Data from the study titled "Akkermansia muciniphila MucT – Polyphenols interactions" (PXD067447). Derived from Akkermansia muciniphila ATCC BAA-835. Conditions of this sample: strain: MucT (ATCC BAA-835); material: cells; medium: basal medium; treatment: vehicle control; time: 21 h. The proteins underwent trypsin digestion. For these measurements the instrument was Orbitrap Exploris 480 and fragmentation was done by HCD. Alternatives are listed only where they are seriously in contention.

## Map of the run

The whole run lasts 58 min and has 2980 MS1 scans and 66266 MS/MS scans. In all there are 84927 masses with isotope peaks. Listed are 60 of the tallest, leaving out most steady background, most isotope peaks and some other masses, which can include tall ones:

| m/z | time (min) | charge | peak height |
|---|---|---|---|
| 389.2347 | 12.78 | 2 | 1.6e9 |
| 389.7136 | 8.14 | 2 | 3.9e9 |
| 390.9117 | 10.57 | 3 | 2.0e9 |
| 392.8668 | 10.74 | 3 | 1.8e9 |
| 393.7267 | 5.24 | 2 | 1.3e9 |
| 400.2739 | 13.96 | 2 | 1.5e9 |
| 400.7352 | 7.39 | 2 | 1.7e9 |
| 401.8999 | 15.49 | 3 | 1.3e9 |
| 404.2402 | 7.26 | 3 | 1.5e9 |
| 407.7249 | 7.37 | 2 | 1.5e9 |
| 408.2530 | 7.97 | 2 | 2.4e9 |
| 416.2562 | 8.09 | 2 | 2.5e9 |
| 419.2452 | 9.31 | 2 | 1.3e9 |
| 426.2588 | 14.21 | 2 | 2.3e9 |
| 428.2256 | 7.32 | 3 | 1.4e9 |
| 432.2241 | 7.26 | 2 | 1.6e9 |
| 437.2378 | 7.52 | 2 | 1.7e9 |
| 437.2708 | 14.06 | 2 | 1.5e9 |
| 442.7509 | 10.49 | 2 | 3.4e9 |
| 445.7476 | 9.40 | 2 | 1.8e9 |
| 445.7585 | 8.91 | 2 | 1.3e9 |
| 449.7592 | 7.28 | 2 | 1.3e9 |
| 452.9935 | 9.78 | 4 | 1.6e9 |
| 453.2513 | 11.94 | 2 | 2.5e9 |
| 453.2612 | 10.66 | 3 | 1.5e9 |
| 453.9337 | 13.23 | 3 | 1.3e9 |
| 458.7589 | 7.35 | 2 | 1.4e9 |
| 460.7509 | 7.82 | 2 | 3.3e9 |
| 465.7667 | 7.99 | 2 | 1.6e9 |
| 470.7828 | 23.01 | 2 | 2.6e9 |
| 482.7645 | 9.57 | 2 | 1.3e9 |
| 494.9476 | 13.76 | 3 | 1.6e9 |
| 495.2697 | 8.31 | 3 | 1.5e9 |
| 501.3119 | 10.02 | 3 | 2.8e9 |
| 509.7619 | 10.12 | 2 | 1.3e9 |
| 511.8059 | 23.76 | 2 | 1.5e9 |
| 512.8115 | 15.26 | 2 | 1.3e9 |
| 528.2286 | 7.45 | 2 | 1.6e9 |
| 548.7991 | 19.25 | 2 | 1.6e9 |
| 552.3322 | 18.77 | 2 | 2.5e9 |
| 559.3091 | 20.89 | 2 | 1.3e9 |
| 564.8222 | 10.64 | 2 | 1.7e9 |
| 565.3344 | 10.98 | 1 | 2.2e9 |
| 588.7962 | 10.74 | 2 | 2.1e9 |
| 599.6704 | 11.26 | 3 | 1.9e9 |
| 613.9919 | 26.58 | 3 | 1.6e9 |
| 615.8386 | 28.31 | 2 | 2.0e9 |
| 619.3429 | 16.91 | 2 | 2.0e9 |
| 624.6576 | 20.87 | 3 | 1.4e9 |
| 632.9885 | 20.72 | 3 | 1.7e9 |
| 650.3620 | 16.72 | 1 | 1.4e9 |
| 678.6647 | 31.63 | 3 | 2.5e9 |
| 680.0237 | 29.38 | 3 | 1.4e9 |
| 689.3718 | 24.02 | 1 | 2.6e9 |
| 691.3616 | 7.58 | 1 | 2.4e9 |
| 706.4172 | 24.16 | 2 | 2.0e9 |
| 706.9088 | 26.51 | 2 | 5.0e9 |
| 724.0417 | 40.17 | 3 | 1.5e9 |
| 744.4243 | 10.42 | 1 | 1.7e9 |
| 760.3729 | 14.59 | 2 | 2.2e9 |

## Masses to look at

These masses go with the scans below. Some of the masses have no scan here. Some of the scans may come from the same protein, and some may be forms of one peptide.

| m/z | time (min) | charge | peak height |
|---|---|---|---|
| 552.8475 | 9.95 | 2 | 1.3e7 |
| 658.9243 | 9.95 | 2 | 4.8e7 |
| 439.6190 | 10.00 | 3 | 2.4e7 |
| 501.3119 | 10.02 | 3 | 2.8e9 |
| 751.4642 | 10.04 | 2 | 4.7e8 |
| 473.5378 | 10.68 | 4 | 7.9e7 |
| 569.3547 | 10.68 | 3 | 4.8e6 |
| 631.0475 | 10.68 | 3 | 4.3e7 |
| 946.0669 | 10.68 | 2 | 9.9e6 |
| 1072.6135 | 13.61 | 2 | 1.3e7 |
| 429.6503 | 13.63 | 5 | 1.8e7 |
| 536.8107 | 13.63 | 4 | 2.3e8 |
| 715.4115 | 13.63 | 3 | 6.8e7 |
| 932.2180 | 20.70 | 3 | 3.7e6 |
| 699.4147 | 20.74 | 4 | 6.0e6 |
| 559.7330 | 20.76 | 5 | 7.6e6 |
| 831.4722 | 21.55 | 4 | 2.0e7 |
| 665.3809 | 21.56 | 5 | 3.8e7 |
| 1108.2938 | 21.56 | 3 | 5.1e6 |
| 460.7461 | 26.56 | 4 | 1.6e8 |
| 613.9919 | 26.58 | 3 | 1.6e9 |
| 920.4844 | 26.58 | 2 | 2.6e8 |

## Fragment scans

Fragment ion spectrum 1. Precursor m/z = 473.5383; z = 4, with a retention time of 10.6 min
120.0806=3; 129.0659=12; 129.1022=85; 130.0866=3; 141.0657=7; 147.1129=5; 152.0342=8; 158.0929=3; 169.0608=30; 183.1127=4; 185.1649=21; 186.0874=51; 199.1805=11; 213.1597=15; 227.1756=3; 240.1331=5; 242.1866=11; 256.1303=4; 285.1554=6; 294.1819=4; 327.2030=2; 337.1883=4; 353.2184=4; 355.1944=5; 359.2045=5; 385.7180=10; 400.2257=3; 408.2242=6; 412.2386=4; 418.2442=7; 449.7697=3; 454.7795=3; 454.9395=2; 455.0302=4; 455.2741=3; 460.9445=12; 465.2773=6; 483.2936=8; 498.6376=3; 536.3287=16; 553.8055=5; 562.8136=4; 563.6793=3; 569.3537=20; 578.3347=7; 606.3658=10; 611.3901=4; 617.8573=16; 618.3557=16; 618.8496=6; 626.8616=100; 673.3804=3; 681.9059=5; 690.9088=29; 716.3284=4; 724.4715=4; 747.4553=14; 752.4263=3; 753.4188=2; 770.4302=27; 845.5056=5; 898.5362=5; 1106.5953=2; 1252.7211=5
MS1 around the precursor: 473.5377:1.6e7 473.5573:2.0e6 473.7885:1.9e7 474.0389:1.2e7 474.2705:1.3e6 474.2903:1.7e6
Candidate sequences:
#1 GQVIIKPGTVKPHKNFK 99%
From: Elongation factor Tu (tuf, B2UQY9)
Ion assignments:
ion	m/z
imm(F)	120.0806
y1-H2O	129.1022
y1-NH3	130.0866
y1	147.1129
a2	158.0929
b2-NH3	169.0608
internal VI-CO	185.1649
b2	186.0874
internal II-CO	199.1805
internal VI	213.1597
internal II	227.1756
internal IK	242.1866
internal PGT	256.1303
b3	285.1554
y2	294.1819
y5²⁺	337.1883
y6²⁺	385.7180
y3	408.2242
y11³⁺	418.2442
y7²⁺	449.7697
y12³⁺	460.9445
internal PGTVK	483.2936
y13³⁺	498.6376
y15³⁺	569.3537
y10²⁺	578.3347
y11-H2O²⁺	617.8573
y11-NH3²⁺	618.3557
y11²⁺	626.8616
y5	673.3804
y12-H2O²⁺	681.9059
y12²⁺	690.9088
y13²⁺	747.4553
y6	770.4302
y7	898.5362
y11	1252.7211

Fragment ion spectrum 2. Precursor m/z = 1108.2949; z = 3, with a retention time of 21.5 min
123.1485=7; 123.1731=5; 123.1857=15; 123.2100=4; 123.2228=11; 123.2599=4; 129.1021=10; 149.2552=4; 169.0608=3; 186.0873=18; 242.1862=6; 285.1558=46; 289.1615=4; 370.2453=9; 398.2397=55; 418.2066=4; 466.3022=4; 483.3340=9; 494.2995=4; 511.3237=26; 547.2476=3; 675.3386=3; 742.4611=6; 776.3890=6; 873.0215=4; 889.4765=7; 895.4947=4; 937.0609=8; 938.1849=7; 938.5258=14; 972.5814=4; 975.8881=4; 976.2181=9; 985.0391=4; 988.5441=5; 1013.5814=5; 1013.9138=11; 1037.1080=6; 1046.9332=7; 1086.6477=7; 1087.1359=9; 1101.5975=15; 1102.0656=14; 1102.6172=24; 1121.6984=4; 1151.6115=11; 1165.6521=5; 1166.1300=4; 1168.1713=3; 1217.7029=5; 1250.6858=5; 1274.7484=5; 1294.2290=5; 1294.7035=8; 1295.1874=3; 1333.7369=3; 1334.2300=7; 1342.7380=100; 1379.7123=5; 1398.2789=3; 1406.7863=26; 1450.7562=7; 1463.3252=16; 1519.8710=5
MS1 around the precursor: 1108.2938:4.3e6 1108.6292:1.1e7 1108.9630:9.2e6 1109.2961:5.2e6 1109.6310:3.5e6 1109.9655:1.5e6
Compared with scan 1, this peptide measures about 1431.74 Da heavier. Shared peaks include scan 1's b2 and b3. Shifted by that mass, divided by the ion's charge: that scan's y6²⁺ to 1101.5975 (y19²⁺ here), y7²⁺ to 1165.6521 (y20²⁺ here), y10²⁺ to 1294.2290 (y23²⁺ here), y11²⁺ to 1342.7380 (y24²⁺ here), y12²⁺ to 1406.7863 (y25²⁺ here).
Candidate sequences:
#1 GQVIIKPGTVKPHKNFKAEVYVLTKEEGGR 99%
From: Elongation factor Tu (tuf, B2UQY9)
Ion assignments:
ion	m/z
b2-NH3	169.0608
b2	186.0873
internal IK	242.1862
b3	285.1558
y3	289.1615
a4	370.2453
b4	398.2397
y4	418.2066
a5	483.3340
b5-NH3	494.2995
b5	511.3237
y5	547.2476
y6	675.3386
b14²⁺	742.4611
y7	776.3890
b16²⁺	873.0215
y8	889.4765
b17²⁺	937.0609
b18²⁺	972.5814
y9	988.5441
y27³⁺	1013.5814
y27³⁺ isotope	1013.9138
b19²⁺	1037.1080
b20²⁺	1086.6477
y19²⁺	1101.5975
prec-NH3³⁺	1102.6172
b11	1121.6984
y10	1151.6115
y20²⁺	1165.6521
b21²⁺	1168.1713
b22²⁺	1217.7029
y11	1250.6858
y23²⁺	1294.2290
y24-H2O²⁺	1333.7369
y24-NH3²⁺	1334.2300
y24²⁺	1342.7380
y12	1379.7123
y25-NH3²⁺	1398.2789
y25²⁺	1406.7863
y13	1450.7562
y26²⁺	1463.3252
y27²⁺	1519.8710

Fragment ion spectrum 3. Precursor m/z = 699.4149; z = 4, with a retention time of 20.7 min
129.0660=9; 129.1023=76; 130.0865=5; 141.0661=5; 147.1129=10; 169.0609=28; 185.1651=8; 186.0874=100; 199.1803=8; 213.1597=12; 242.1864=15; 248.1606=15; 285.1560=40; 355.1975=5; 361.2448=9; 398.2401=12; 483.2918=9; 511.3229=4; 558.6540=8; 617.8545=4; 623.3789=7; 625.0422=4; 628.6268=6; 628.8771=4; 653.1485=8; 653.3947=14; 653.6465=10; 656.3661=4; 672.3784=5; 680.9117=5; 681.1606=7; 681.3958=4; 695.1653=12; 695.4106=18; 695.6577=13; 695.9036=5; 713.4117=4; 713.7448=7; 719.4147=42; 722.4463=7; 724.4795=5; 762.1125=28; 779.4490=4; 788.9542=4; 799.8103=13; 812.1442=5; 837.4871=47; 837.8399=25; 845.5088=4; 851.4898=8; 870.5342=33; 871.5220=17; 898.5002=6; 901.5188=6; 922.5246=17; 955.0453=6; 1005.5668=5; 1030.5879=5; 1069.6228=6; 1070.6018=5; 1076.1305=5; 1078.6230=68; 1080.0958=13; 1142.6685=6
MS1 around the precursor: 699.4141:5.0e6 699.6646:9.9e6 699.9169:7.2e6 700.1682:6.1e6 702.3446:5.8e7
Relative to scan 2, the neutral mass is about 528.23 Da lighter. Shared peaks include that scan's b2, b3, b4 and b5. Shifted by that mass: scan 2's y7 to 248.1606 (y2 here), y8 to 361.2448 (y3 here), y10 to 623.3789 (y5 here), y11 to 722.4463 (y6 here), y12 to 851.4898 (y7 here).
Candidate sequences:
#1 GQVIIKPGTVKPHKNFKAEVYVLTK 99%
From: Elongation factor Tu (tuf, B2UQY9)
Ion assignments:
ion	m/z
y1-H2O	129.1023
y1-NH3	130.0865
y1	147.1129
b2-NH3	169.0609
internal VI-CO	185.1651
b2	186.0874
internal VI	213.1597
internal IK	242.1864
y2	248.1606
b3	285.1560
internal PGTV	355.1975
y3	361.2448
b4	398.2401
internal PGTVK	483.2918
b5	511.3229
y14³⁺	558.6540
y5	623.3789
b17³⁺	625.0422
y23⁴⁺	653.1485
y23⁴⁺ isotope	653.3947
y23⁴⁺ 2nd isotope	653.6465
y11²⁺	656.3661
prec-NH3⁴⁺	695.1653
prec-NH3⁴⁺ isotope	695.4106
prec-NH3⁴⁺ 2nd isotope	695.6577
prec-NH3⁴⁺ 3rd isotope	695.9036
y19³⁺	719.4147
y6	722.4463
y20³⁺	762.1125
y13²⁺	788.9542
y21³⁺	799.8103
b22³⁺	812.1442
y14²⁺	837.4871
y7	851.4898
y23³⁺	870.5342
y15²⁺	901.5188
y8	922.5246
y19-H2O²⁺	1069.6228
y19²⁺	1078.6230
y20²⁺	1142.6685

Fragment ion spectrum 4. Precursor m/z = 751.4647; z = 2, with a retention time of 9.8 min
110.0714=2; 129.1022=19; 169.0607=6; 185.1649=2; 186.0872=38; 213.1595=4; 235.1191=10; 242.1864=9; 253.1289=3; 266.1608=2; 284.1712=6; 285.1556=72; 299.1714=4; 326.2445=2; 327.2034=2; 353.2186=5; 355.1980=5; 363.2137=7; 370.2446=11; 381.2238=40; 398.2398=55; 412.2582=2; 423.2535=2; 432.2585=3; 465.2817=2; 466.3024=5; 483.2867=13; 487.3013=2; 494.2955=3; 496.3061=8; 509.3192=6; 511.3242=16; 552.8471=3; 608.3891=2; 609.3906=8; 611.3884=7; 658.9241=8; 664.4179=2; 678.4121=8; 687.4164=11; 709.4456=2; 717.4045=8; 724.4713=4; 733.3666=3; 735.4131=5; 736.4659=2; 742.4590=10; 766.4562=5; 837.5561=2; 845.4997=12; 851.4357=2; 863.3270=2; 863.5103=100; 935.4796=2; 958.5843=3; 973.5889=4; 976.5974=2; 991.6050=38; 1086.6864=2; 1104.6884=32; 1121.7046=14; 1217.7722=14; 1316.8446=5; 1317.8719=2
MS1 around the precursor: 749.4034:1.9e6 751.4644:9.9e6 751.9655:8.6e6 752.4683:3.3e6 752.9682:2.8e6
Relative to scan 1, this peptide measures about 389.21 Da lighter. Shared peaks include scan 1's b2 and b3. Moved by the same mass, divided by the ion's charge: scan 1's y5 to 284.1712 (y2 here), y6 to 381.2238 (y3 here), y7 to 509.3192 (y4 here), y11 to 863.5103 (y8 here), y11²⁺ to 432.2585 (y8²⁺ here).
Candidate sequences:
#1 GQVIIKPGTVKPHK 99%
From: Elongation factor Tu (tuf, B2UQY9)
Ion assignments:
ion	m/z
imm(H)	110.0714
y1-H2O	129.1022
b2-NH3	169.0607
internal VI-CO	185.1649
b2	186.0872
internal VI	213.1595
internal PH	235.1191
internal IK	242.1864
y2-H2O	266.1608
y2	284.1712
b3	285.1556
internal VII	326.2445
internal PGTV	355.1980
y3-H2O	363.2137
a4	370.2446
y3	381.2238
b4	398.2398
y8-H2O²⁺	423.2535
y8²⁺	432.2585
y9-H2O²⁺	487.3013
b5-NH3	494.2955
y9²⁺	496.3061
y4	509.3192
b5	511.3242
y10²⁺	552.8471
y5	608.3891
y11²⁺	609.3906
y12²⁺	658.9241
b13²⁺	678.4121
b7	736.4659
prec-H2O²⁺	742.4590
y7	766.4562
y8-H2O	845.4997
y8	863.5103
y9-H2O	973.5889
y9	991.6050
y10-H2O	1086.6864
y10	1104.6884
b11	1121.7046
y11	1217.7722
y12	1316.8446

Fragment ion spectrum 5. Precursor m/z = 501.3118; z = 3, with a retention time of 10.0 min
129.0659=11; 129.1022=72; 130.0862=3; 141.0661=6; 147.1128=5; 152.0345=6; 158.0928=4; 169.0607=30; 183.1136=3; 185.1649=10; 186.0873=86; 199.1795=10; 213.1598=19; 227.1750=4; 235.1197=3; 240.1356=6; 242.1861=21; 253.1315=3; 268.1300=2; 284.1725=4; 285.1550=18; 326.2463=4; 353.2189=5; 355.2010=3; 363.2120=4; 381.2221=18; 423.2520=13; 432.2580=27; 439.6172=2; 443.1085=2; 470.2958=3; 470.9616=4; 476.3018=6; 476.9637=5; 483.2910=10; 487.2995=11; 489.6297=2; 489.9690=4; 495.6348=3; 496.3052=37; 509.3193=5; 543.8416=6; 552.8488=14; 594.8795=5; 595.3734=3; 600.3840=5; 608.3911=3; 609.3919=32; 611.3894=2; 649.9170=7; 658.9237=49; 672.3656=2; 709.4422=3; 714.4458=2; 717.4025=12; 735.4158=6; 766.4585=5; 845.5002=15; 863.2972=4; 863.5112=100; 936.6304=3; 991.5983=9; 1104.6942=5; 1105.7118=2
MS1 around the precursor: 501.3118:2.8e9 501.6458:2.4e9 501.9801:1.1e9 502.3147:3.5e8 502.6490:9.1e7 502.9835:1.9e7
The same neutral mass as scan 4, in a different charge state and at about the same time. Recurring here: scan 4's y8, y8²⁺, y9, y9²⁺, y10, y10²⁺, y11²⁺ and y12²⁺.
Candidate sequences:
#1 GQVIIKPGTVKPHK 99%
From: Elongation factor Tu (tuf, B2UQY9)
Ion assignments:
ion	m/z
y1-H2O	129.1022
y1-NH3	130.0862
y1	147.1128
a2	158.0928
b2-NH3	169.0607
internal VI-CO	185.1649
b2	186.0873
internal II-CO	199.1795
internal VI	213.1598
internal II	227.1750
internal PH	235.1197
internal IK	242.1861
b3-NH3	268.1300
y2	284.1725
b3	285.1550
internal VII	326.2463
y3-H2O	363.2120
y3	381.2221
y8-H2O²⁺	423.2520
y8²⁺	432.2580
y12³⁺	439.6172
internal PGTVK	483.2910
y9-H2O²⁺	487.2995
prec-NH3³⁺	495.6348
y9²⁺	496.3052
y4	509.3193
y10-H2O²⁺	543.8416
y10²⁺	552.8488
y11-H2O²⁺	600.3840
y5	608.3911
y11²⁺	609.3919
y12-H2O²⁺	649.9170
y12²⁺	658.9237
y6	709.4422
y13-NH3²⁺	714.4458
y7	766.4585
y8-H2O	845.5002
y8	863.5112
y9	991.5983
y10	1104.6942

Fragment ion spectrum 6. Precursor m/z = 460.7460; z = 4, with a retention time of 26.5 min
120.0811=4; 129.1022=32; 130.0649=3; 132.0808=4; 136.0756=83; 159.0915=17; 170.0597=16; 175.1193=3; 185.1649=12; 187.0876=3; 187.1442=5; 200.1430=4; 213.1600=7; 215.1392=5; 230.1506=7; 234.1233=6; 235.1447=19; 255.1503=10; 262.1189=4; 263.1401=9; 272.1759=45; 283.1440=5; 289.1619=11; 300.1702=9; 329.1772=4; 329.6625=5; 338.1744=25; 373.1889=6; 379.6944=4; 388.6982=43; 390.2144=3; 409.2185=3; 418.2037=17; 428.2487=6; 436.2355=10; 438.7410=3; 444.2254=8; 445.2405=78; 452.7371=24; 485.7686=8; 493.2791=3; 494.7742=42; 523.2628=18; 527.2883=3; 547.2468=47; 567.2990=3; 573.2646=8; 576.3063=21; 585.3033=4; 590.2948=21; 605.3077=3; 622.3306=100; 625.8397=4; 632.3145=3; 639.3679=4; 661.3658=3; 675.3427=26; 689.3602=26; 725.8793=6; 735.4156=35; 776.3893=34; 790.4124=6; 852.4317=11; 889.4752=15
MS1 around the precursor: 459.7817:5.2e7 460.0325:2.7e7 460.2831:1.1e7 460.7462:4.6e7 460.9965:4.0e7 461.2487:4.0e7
Against scan 2, this peptide measures about 1482.91 Da lighter. The peaks in common include that scan's y3, y4, y5, y6, y7 and y8.
Candidate sequences:
#1 NFKAEVYVLTKEEGGR 99%
From: Elongation factor Tu (tuf, B2UQY9)
Ion assignments:
ion	m/z
imm(F)	120.0811
imm(Y)	136.0756
y1	175.1193
internal VL-CO	185.1649
internal LT-CO	187.1442
internal VL	213.1600
internal LT	215.1392
internal TK	230.1506
a2	234.1233
internal VY-CO	235.1447
b2	262.1189
internal VY	263.1401
y3	289.1619
y6-NH3²⁺	329.6625
y6²⁺	338.1744
b3-NH3	373.1889
y7-H2O²⁺	379.6944
y7²⁺	388.6982
b3	390.2144
y4	418.2037
internal KAEV	428.2487
y8-H2O²⁺	436.2355
b4-NH3	444.2254
y8²⁺	445.2405
y9-H2O²⁺	485.7686
y9²⁺	494.7742
y5	547.2468
y10-H2O²⁺	567.2990
b5-NH3	573.2646
y10²⁺	576.3063
b5	590.2948
y11²⁺	625.8397
a6	661.3658
y6	675.3427
b6	689.3602
y13²⁺	725.8793
y7	776.3893
b7	852.4317
y8	889.4752
Probably mixed in: WIVNYAR (2+, m/z 461.25): b2 300.1702, y3 409.2185, y4 523.2628, y5 622.3306, y6 735.4156

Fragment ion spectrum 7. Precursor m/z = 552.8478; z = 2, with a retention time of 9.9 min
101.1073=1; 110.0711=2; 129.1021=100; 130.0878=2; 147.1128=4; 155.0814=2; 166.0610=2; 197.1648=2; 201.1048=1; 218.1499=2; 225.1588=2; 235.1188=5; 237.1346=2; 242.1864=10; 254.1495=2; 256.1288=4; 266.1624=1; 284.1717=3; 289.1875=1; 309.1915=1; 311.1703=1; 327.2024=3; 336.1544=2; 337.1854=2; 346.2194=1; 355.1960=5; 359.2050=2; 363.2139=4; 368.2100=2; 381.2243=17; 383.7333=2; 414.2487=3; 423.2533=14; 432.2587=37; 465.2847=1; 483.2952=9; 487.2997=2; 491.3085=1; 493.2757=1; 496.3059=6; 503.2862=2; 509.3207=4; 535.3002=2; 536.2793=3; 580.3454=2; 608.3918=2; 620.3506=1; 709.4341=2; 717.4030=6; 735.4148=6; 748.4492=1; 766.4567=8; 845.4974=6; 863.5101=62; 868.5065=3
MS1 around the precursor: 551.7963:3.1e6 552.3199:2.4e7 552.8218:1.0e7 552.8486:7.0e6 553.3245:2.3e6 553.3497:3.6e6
Against scan 5, this peptide measures about 397.23 Da lighter. The peaks in common include that scan's y3, y4, y5, y6, y7, y8, y8²⁺ and y9²⁺.
Candidate sequences:
#1 IKPGTVKPHK 99%
From: Elongation factor Tu (tuf, B2UQY9)
Ion assignments:
ion	m/z
imm(K)	101.1073
imm(H)	110.0711
y1-H2O	129.1021
y1-NH3	130.0878
y1	147.1128
internal PG	155.0814
b2-NH3	225.1588
internal PH	235.1188
b2	242.1864
internal PGT	256.1288
y2-H2O	266.1624
y2	284.1717
y6-H2O²⁺	346.2194
internal PGTV	355.1960
y3-H2O	363.2139
y3	381.2243
y7²⁺	383.7333
y8-H2O²⁺	423.2533
y8²⁺	432.2587
internal PGTVK	483.2952
y9-H2O²⁺	487.2997
y4-H2O	491.3085
y9²⁺	496.3059
y4	509.3207
internal PGTVKP	580.3454
y5	608.3918
y6	709.4341
y7-H2O	748.4492
y7	766.4567
y8-H2O	845.4974
y8	863.5101

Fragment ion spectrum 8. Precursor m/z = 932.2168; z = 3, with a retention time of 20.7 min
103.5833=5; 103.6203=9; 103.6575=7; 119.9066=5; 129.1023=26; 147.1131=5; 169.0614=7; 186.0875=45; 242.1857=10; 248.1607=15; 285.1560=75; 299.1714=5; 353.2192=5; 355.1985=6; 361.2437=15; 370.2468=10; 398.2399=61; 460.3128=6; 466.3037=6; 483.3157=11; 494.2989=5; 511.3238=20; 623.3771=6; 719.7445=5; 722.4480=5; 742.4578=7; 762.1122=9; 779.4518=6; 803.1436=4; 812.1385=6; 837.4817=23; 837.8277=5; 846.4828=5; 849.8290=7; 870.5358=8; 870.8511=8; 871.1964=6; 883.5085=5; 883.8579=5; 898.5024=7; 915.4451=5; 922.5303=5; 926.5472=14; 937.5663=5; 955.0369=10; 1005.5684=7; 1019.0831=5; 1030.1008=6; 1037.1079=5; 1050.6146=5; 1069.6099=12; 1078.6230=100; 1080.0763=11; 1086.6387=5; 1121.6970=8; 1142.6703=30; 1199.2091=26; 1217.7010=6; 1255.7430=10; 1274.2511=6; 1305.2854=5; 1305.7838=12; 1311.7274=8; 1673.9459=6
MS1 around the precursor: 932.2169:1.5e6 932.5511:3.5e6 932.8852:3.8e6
The same neutral mass as scan 3, at another charge and at about the same time. Recurring here: scan 3's y2, y3, y5, y6, y8, y14²⁺, y19²⁺ and y20²⁺.
Candidate sequences:
#1 GQVIIKPGTVKPHKNFKAEVYVLTK 99%
From: Elongation factor Tu (tuf, B2UQY9)
Ion assignments:
ion	m/z
y1-H2O	129.1023
y1	147.1131
b2-NH3	169.0614
b2	186.0875
internal IK	242.1857
y2	248.1607
b3	285.1560
y6-NH3²⁺	353.2192
internal PGTV	355.1985
y3	361.2437
a4	370.2468
b4	398.2399
y4	460.3128
b5-NH3	494.2989
b5	511.3238
y5	623.3771
y6	722.4480
b14²⁺	742.4578
y14²⁺	837.4817
y8	922.5303
prec-NH3³⁺	926.5472
y18²⁺	1030.1008
b19²⁺	1037.1079
y9	1050.6146
y19-H2O²⁺	1069.6099
y19²⁺	1078.6230
b20²⁺	1086.6387
b11	1121.6970
y20²⁺	1142.6703
y21²⁺	1199.2091
b22²⁺	1217.7010
y22²⁺	1255.7430
b23²⁺	1274.2511
y23²⁺	1305.2854
y23²⁺ isotope	1305.7838
y11	1311.7274
y14	1673.9459

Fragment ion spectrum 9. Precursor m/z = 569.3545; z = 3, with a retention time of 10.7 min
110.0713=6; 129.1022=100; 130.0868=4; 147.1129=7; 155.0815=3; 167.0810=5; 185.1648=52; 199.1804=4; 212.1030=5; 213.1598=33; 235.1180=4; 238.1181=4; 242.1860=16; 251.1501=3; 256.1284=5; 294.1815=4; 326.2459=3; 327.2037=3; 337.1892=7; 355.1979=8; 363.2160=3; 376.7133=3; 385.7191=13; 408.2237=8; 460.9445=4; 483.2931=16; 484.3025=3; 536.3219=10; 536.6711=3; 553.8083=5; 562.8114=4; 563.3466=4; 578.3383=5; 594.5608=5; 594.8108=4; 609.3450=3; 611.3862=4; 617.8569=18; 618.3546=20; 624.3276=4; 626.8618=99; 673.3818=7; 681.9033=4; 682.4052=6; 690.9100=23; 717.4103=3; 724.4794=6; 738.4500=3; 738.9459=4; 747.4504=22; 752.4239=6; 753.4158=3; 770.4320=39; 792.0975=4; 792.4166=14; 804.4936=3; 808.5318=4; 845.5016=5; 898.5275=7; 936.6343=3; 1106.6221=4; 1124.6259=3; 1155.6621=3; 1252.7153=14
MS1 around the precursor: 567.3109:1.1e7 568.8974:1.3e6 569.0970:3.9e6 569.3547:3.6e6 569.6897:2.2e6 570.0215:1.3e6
Against scan 1, this peptide measures about 185.08 Da lighter. The two peak together, so the shorter may have broken off the longer in the ion source. The peaks in common include that scan's y6²⁺, y7, y10²⁺, y11, y11²⁺, y12²⁺, y12³⁺ and y13²⁺.
Candidate sequences:
#1 VIIKPGTVKPHKNFK 99%
From: Elongation factor Tu (tuf, B2UQY9)
Ion assignments:
ion	m/z
imm(H)	110.0713
y1-H2O	129.1022
y1-NH3	130.0868
y1	147.1129
internal PG	155.0815
a2	185.1648
b2	213.1598
internal PH	235.1180
internal PGT-H2O	238.1181
internal IK	242.1860
internal PGT	256.1284
y2	294.1815
b3	326.2459
y5²⁺	337.1892
internal PGTV	355.1979
internal KPH	363.2160
y6²⁺	385.7191
y3	408.2237
y12³⁺	460.9445
internal PGTVK	483.2931
y4	536.3219
prec-H2O³⁺	563.3466
y10²⁺	578.3383
y11-H2O²⁺	617.8569
y11-NH3²⁺	618.3546
internal PHKNF	624.3276
y11²⁺	626.8618
y5	673.3818
y12-H2O²⁺	681.9033
y12-NH3²⁺	682.4052
y12²⁺	690.9100
y13-H2O²⁺	738.4500
y13-NH3²⁺	738.9459
y13²⁺	747.4504
y6-NH3	753.4158
y6	770.4320
b8	808.5318
y7	898.5275
b9	936.6343
y10	1155.6621
y11	1252.7153

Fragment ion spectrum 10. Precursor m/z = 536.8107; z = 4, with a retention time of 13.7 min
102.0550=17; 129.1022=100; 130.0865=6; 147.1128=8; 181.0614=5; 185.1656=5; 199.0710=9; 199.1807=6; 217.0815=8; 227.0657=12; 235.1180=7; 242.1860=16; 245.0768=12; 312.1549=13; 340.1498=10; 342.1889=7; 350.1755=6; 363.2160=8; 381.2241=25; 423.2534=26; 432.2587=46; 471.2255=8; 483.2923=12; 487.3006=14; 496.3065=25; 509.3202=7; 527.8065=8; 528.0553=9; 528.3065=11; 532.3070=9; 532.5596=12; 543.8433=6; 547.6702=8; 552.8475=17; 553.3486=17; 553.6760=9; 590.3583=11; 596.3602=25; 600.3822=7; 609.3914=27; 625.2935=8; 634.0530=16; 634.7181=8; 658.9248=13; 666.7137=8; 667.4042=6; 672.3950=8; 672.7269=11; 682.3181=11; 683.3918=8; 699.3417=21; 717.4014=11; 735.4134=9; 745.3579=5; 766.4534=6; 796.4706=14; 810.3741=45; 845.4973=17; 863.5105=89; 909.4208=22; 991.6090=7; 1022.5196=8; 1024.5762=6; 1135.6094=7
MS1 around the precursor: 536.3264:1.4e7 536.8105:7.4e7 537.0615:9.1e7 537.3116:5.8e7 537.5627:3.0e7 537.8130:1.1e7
Relative to scan 4, the neutral mass is about 642.30 Da heavier. The peaks in common include scan 4's y7, y8, y8²⁺, y9, y9²⁺, y10²⁺, y11²⁺ and y12²⁺.
Candidate sequences:
#1 EDIERGQVIIKPGTVKPHK 99%
From: Elongation factor Tu (tuf, B2UQY9)
Ion assignments:
ion	m/z
a1	102.0550
y1-H2O	129.1022
y1-NH3	130.0865
y1	147.1128
a2	217.0815
b2-H2O	227.0657
internal PH	235.1180
internal IK	242.1860
b2	245.0768
b3-H2O	340.1498
internal RGQ	342.1889
y3-H2O	363.2160
y3	381.2241
y8-H2O²⁺	423.2534
y8²⁺	432.2587
internal PGTVK	483.2923
y9-H2O²⁺	487.3006
y9²⁺	496.3065
y4	509.3202
prec-H2O⁴⁺	532.3070
prec-NH3⁴⁺	532.5596
y10-H2O²⁺	543.8433
y10²⁺	552.8475
y15³⁺	553.3486
y16³⁺	596.3602
y11-H2O²⁺	600.3822
y11²⁺	609.3914
b5-H2O	625.2935
y17³⁺	634.0530
y12²⁺	658.9248
b18³⁺	666.7137
y18³⁺	672.3950
y18³⁺ isotope	672.7269
b6-H2O	682.3181
y7	766.4534
b7-H2O	810.3741
y8-H2O	845.4973
y8	863.5105
y9	991.6090
b9-H2O	1022.5196
b10-H2O	1135.6094

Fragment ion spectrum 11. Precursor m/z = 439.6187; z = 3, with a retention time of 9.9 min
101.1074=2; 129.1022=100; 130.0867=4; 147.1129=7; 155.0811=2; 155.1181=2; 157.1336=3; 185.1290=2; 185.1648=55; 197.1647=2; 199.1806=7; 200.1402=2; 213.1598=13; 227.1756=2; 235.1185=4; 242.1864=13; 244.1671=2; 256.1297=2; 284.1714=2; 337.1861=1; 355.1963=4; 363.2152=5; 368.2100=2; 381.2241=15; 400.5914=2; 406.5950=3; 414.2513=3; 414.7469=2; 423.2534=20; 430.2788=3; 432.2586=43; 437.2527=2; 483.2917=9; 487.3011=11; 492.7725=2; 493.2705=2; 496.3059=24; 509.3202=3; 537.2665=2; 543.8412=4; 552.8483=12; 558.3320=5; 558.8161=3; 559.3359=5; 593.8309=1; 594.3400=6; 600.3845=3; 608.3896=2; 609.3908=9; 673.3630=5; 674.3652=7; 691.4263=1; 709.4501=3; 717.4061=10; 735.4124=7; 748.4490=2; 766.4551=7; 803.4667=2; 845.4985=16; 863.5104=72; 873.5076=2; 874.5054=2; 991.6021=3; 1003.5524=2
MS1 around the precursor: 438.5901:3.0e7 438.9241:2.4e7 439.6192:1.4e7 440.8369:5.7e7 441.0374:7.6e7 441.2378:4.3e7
Relative to scan 5, this peptide measures about 185.08 Da lighter. The two peak together, so the shorter may have broken off the longer in the ion source. Recurring here: that scan's y5, y7, y8, y8²⁺, y9, y9²⁺, y10²⁺ and y11²⁺.
Candidate sequences:
#1 VIIKPGTVKPHK 99%
From: Elongation factor Tu (tuf, B2UQY9)
Ion assignments:
ion	m/z
imm(K)	101.1074
y1-H2O	129.1022
y1-NH3	130.0867
y1	147.1129
internal PG	155.0811
a2	185.1648
internal II-CO	199.1806
b2	213.1598
internal II	227.1756
internal PH	235.1185
internal IK	242.1864
internal PGT	256.1297
y2	284.1714
internal PGTV	355.1963
y3-H2O	363.2152
y3	381.2241
y11³⁺	406.5950
y8-H2O²⁺	423.2534
y8²⁺	432.2586
internal PGTVK	483.2917
y9-H2O²⁺	487.3011
y9²⁺	496.3059
y4	509.3202
y10-H2O²⁺	543.8412
y10²⁺	552.8483
y11-H2O²⁺	600.3845
y5	608.3896
y11²⁺	609.3908
y6-H2O	691.4263
y7-H2O	748.4490
y7	766.4551
y8-H2O	845.4985
y8	863.5104
y9	991.6021

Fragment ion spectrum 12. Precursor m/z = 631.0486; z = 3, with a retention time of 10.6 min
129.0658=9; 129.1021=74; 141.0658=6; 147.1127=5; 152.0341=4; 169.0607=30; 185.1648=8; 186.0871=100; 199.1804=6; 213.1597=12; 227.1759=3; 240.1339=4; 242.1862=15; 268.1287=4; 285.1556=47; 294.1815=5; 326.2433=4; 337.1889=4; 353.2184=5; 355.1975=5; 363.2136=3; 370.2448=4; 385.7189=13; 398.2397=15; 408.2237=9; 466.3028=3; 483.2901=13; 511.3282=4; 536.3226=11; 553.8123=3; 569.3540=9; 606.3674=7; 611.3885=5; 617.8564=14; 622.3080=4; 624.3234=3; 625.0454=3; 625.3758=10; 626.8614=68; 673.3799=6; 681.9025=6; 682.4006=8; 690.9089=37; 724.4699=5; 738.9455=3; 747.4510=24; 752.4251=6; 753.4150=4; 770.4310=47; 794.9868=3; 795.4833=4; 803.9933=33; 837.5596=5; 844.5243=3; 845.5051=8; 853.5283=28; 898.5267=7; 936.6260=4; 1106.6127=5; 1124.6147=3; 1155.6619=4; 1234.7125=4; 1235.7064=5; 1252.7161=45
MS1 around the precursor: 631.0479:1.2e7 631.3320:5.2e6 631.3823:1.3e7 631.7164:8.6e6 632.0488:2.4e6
The same neutral mass as scan 1, in a different charge state and at about the same time. Recurring here: scan 1's y6, y6²⁺, y7, y11, y11²⁺, y12²⁺, y13²⁺ and y15³⁺.
Candidate sequences:
#1 GQVIIKPGTVKPHKNFK 99%
From: Elongation factor Tu (tuf, B2UQY9)
Ion assignments:
ion	m/z
y1-H2O	129.1021
y1	147.1127
b2-NH3	169.0607
internal VI-CO	185.1648
b2	186.0871
internal II-CO	199.1804
internal VI	213.1597
internal II	227.1759
internal IK	242.1862
b3-NH3	268.1287
b3	285.1556
y2	294.1815
internal VII	326.2433
y5²⁺	337.1889
internal PGTV	355.1975
internal KPH	363.2136
a4	370.2448
y6²⁺	385.7189
b4	398.2397
y3	408.2237
internal PGTVK	483.2901
b5	511.3282
y4	536.3226
y15³⁺	569.3540
y11-H2O²⁺	617.8564
internal PHKNF	624.3234
prec-H2O³⁺	625.0454
prec-NH3³⁺	625.3758
y11²⁺	626.8614
y5	673.3799
y12-H2O²⁺	681.9025
y12-NH3²⁺	682.4006
y12²⁺	690.9089
y13²⁺	747.4510
y6	770.4310
y14-H2O²⁺	794.9868
y14-NH3²⁺	795.4833
y14²⁺	803.9933
y15-H2O²⁺	844.5243
y15²⁺	853.5283
y7	898.5267
y10	1155.6619
y11-H2O	1234.7125
y11-H2O isotope	1235.7064
y11	1252.7161

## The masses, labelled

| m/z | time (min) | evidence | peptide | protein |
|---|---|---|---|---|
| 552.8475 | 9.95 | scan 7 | IKPGTVKPHK | tuf |
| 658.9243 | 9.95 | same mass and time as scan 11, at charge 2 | VIIKPGTVKPHK | tuf |
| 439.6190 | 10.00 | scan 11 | VIIKPGTVKPHK | tuf |
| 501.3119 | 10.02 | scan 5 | GQVIIKPGTVKPHK | tuf |
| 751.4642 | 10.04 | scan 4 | GQVIIKPGTVKPHK | tuf |
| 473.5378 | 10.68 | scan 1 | GQVIIKPGTVKPHKNFK | tuf |
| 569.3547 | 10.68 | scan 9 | VIIKPGTVKPHKNFK | tuf |
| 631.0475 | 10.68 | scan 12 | GQVIIKPGTVKPHKNFK | tuf |
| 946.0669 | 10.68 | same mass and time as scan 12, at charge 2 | GQVIIKPGTVKPHKNFK | tuf |
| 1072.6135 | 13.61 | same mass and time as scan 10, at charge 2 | EDIERGQVIIKPGTVKPHK | tuf |
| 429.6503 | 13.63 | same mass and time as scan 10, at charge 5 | EDIERGQVIIKPGTVKPHK | tuf |
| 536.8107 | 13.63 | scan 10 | EDIERGQVIIKPGTVKPHK | tuf |
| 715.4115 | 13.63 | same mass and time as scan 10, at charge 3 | EDIERGQVIIKPGTVKPHK | tuf |
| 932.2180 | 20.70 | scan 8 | GQVIIKPGTVKPHKNFKAEVYVLTK | tuf |
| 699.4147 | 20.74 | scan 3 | GQVIIKPGTVKPHKNFKAEVYVLTK | tuf |
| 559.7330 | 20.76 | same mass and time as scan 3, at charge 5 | GQVIIKPGTVKPHKNFKAEVYVLTK | tuf |
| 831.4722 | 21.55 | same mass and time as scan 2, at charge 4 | GQVIIKPGTVKPHKNFKAEVYVLTKEEGGR | tuf |
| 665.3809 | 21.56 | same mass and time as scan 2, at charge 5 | GQVIIKPGTVKPHKNFKAEVYVLTKEEGGR | tuf |
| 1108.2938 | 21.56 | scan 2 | GQVIIKPGTVKPHKNFKAEVYVLTKEEGGR | tuf |
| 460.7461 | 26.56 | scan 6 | NFKAEVYVLTKEEGGR | tuf |
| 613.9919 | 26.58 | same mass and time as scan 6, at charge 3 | NFKAEVYVLTKEEGGR | tuf |
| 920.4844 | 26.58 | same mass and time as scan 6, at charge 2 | NFKAEVYVLTKEEGGR | tuf |

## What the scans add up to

- Scans 1, 2, 3, 4, 5, 6, 7, 8, 9, 10, 11 and 12: 9 peptides of Elongation factor Tu (tuf, B2UQY9). These scans cover residues 285-319 of its 394 residues.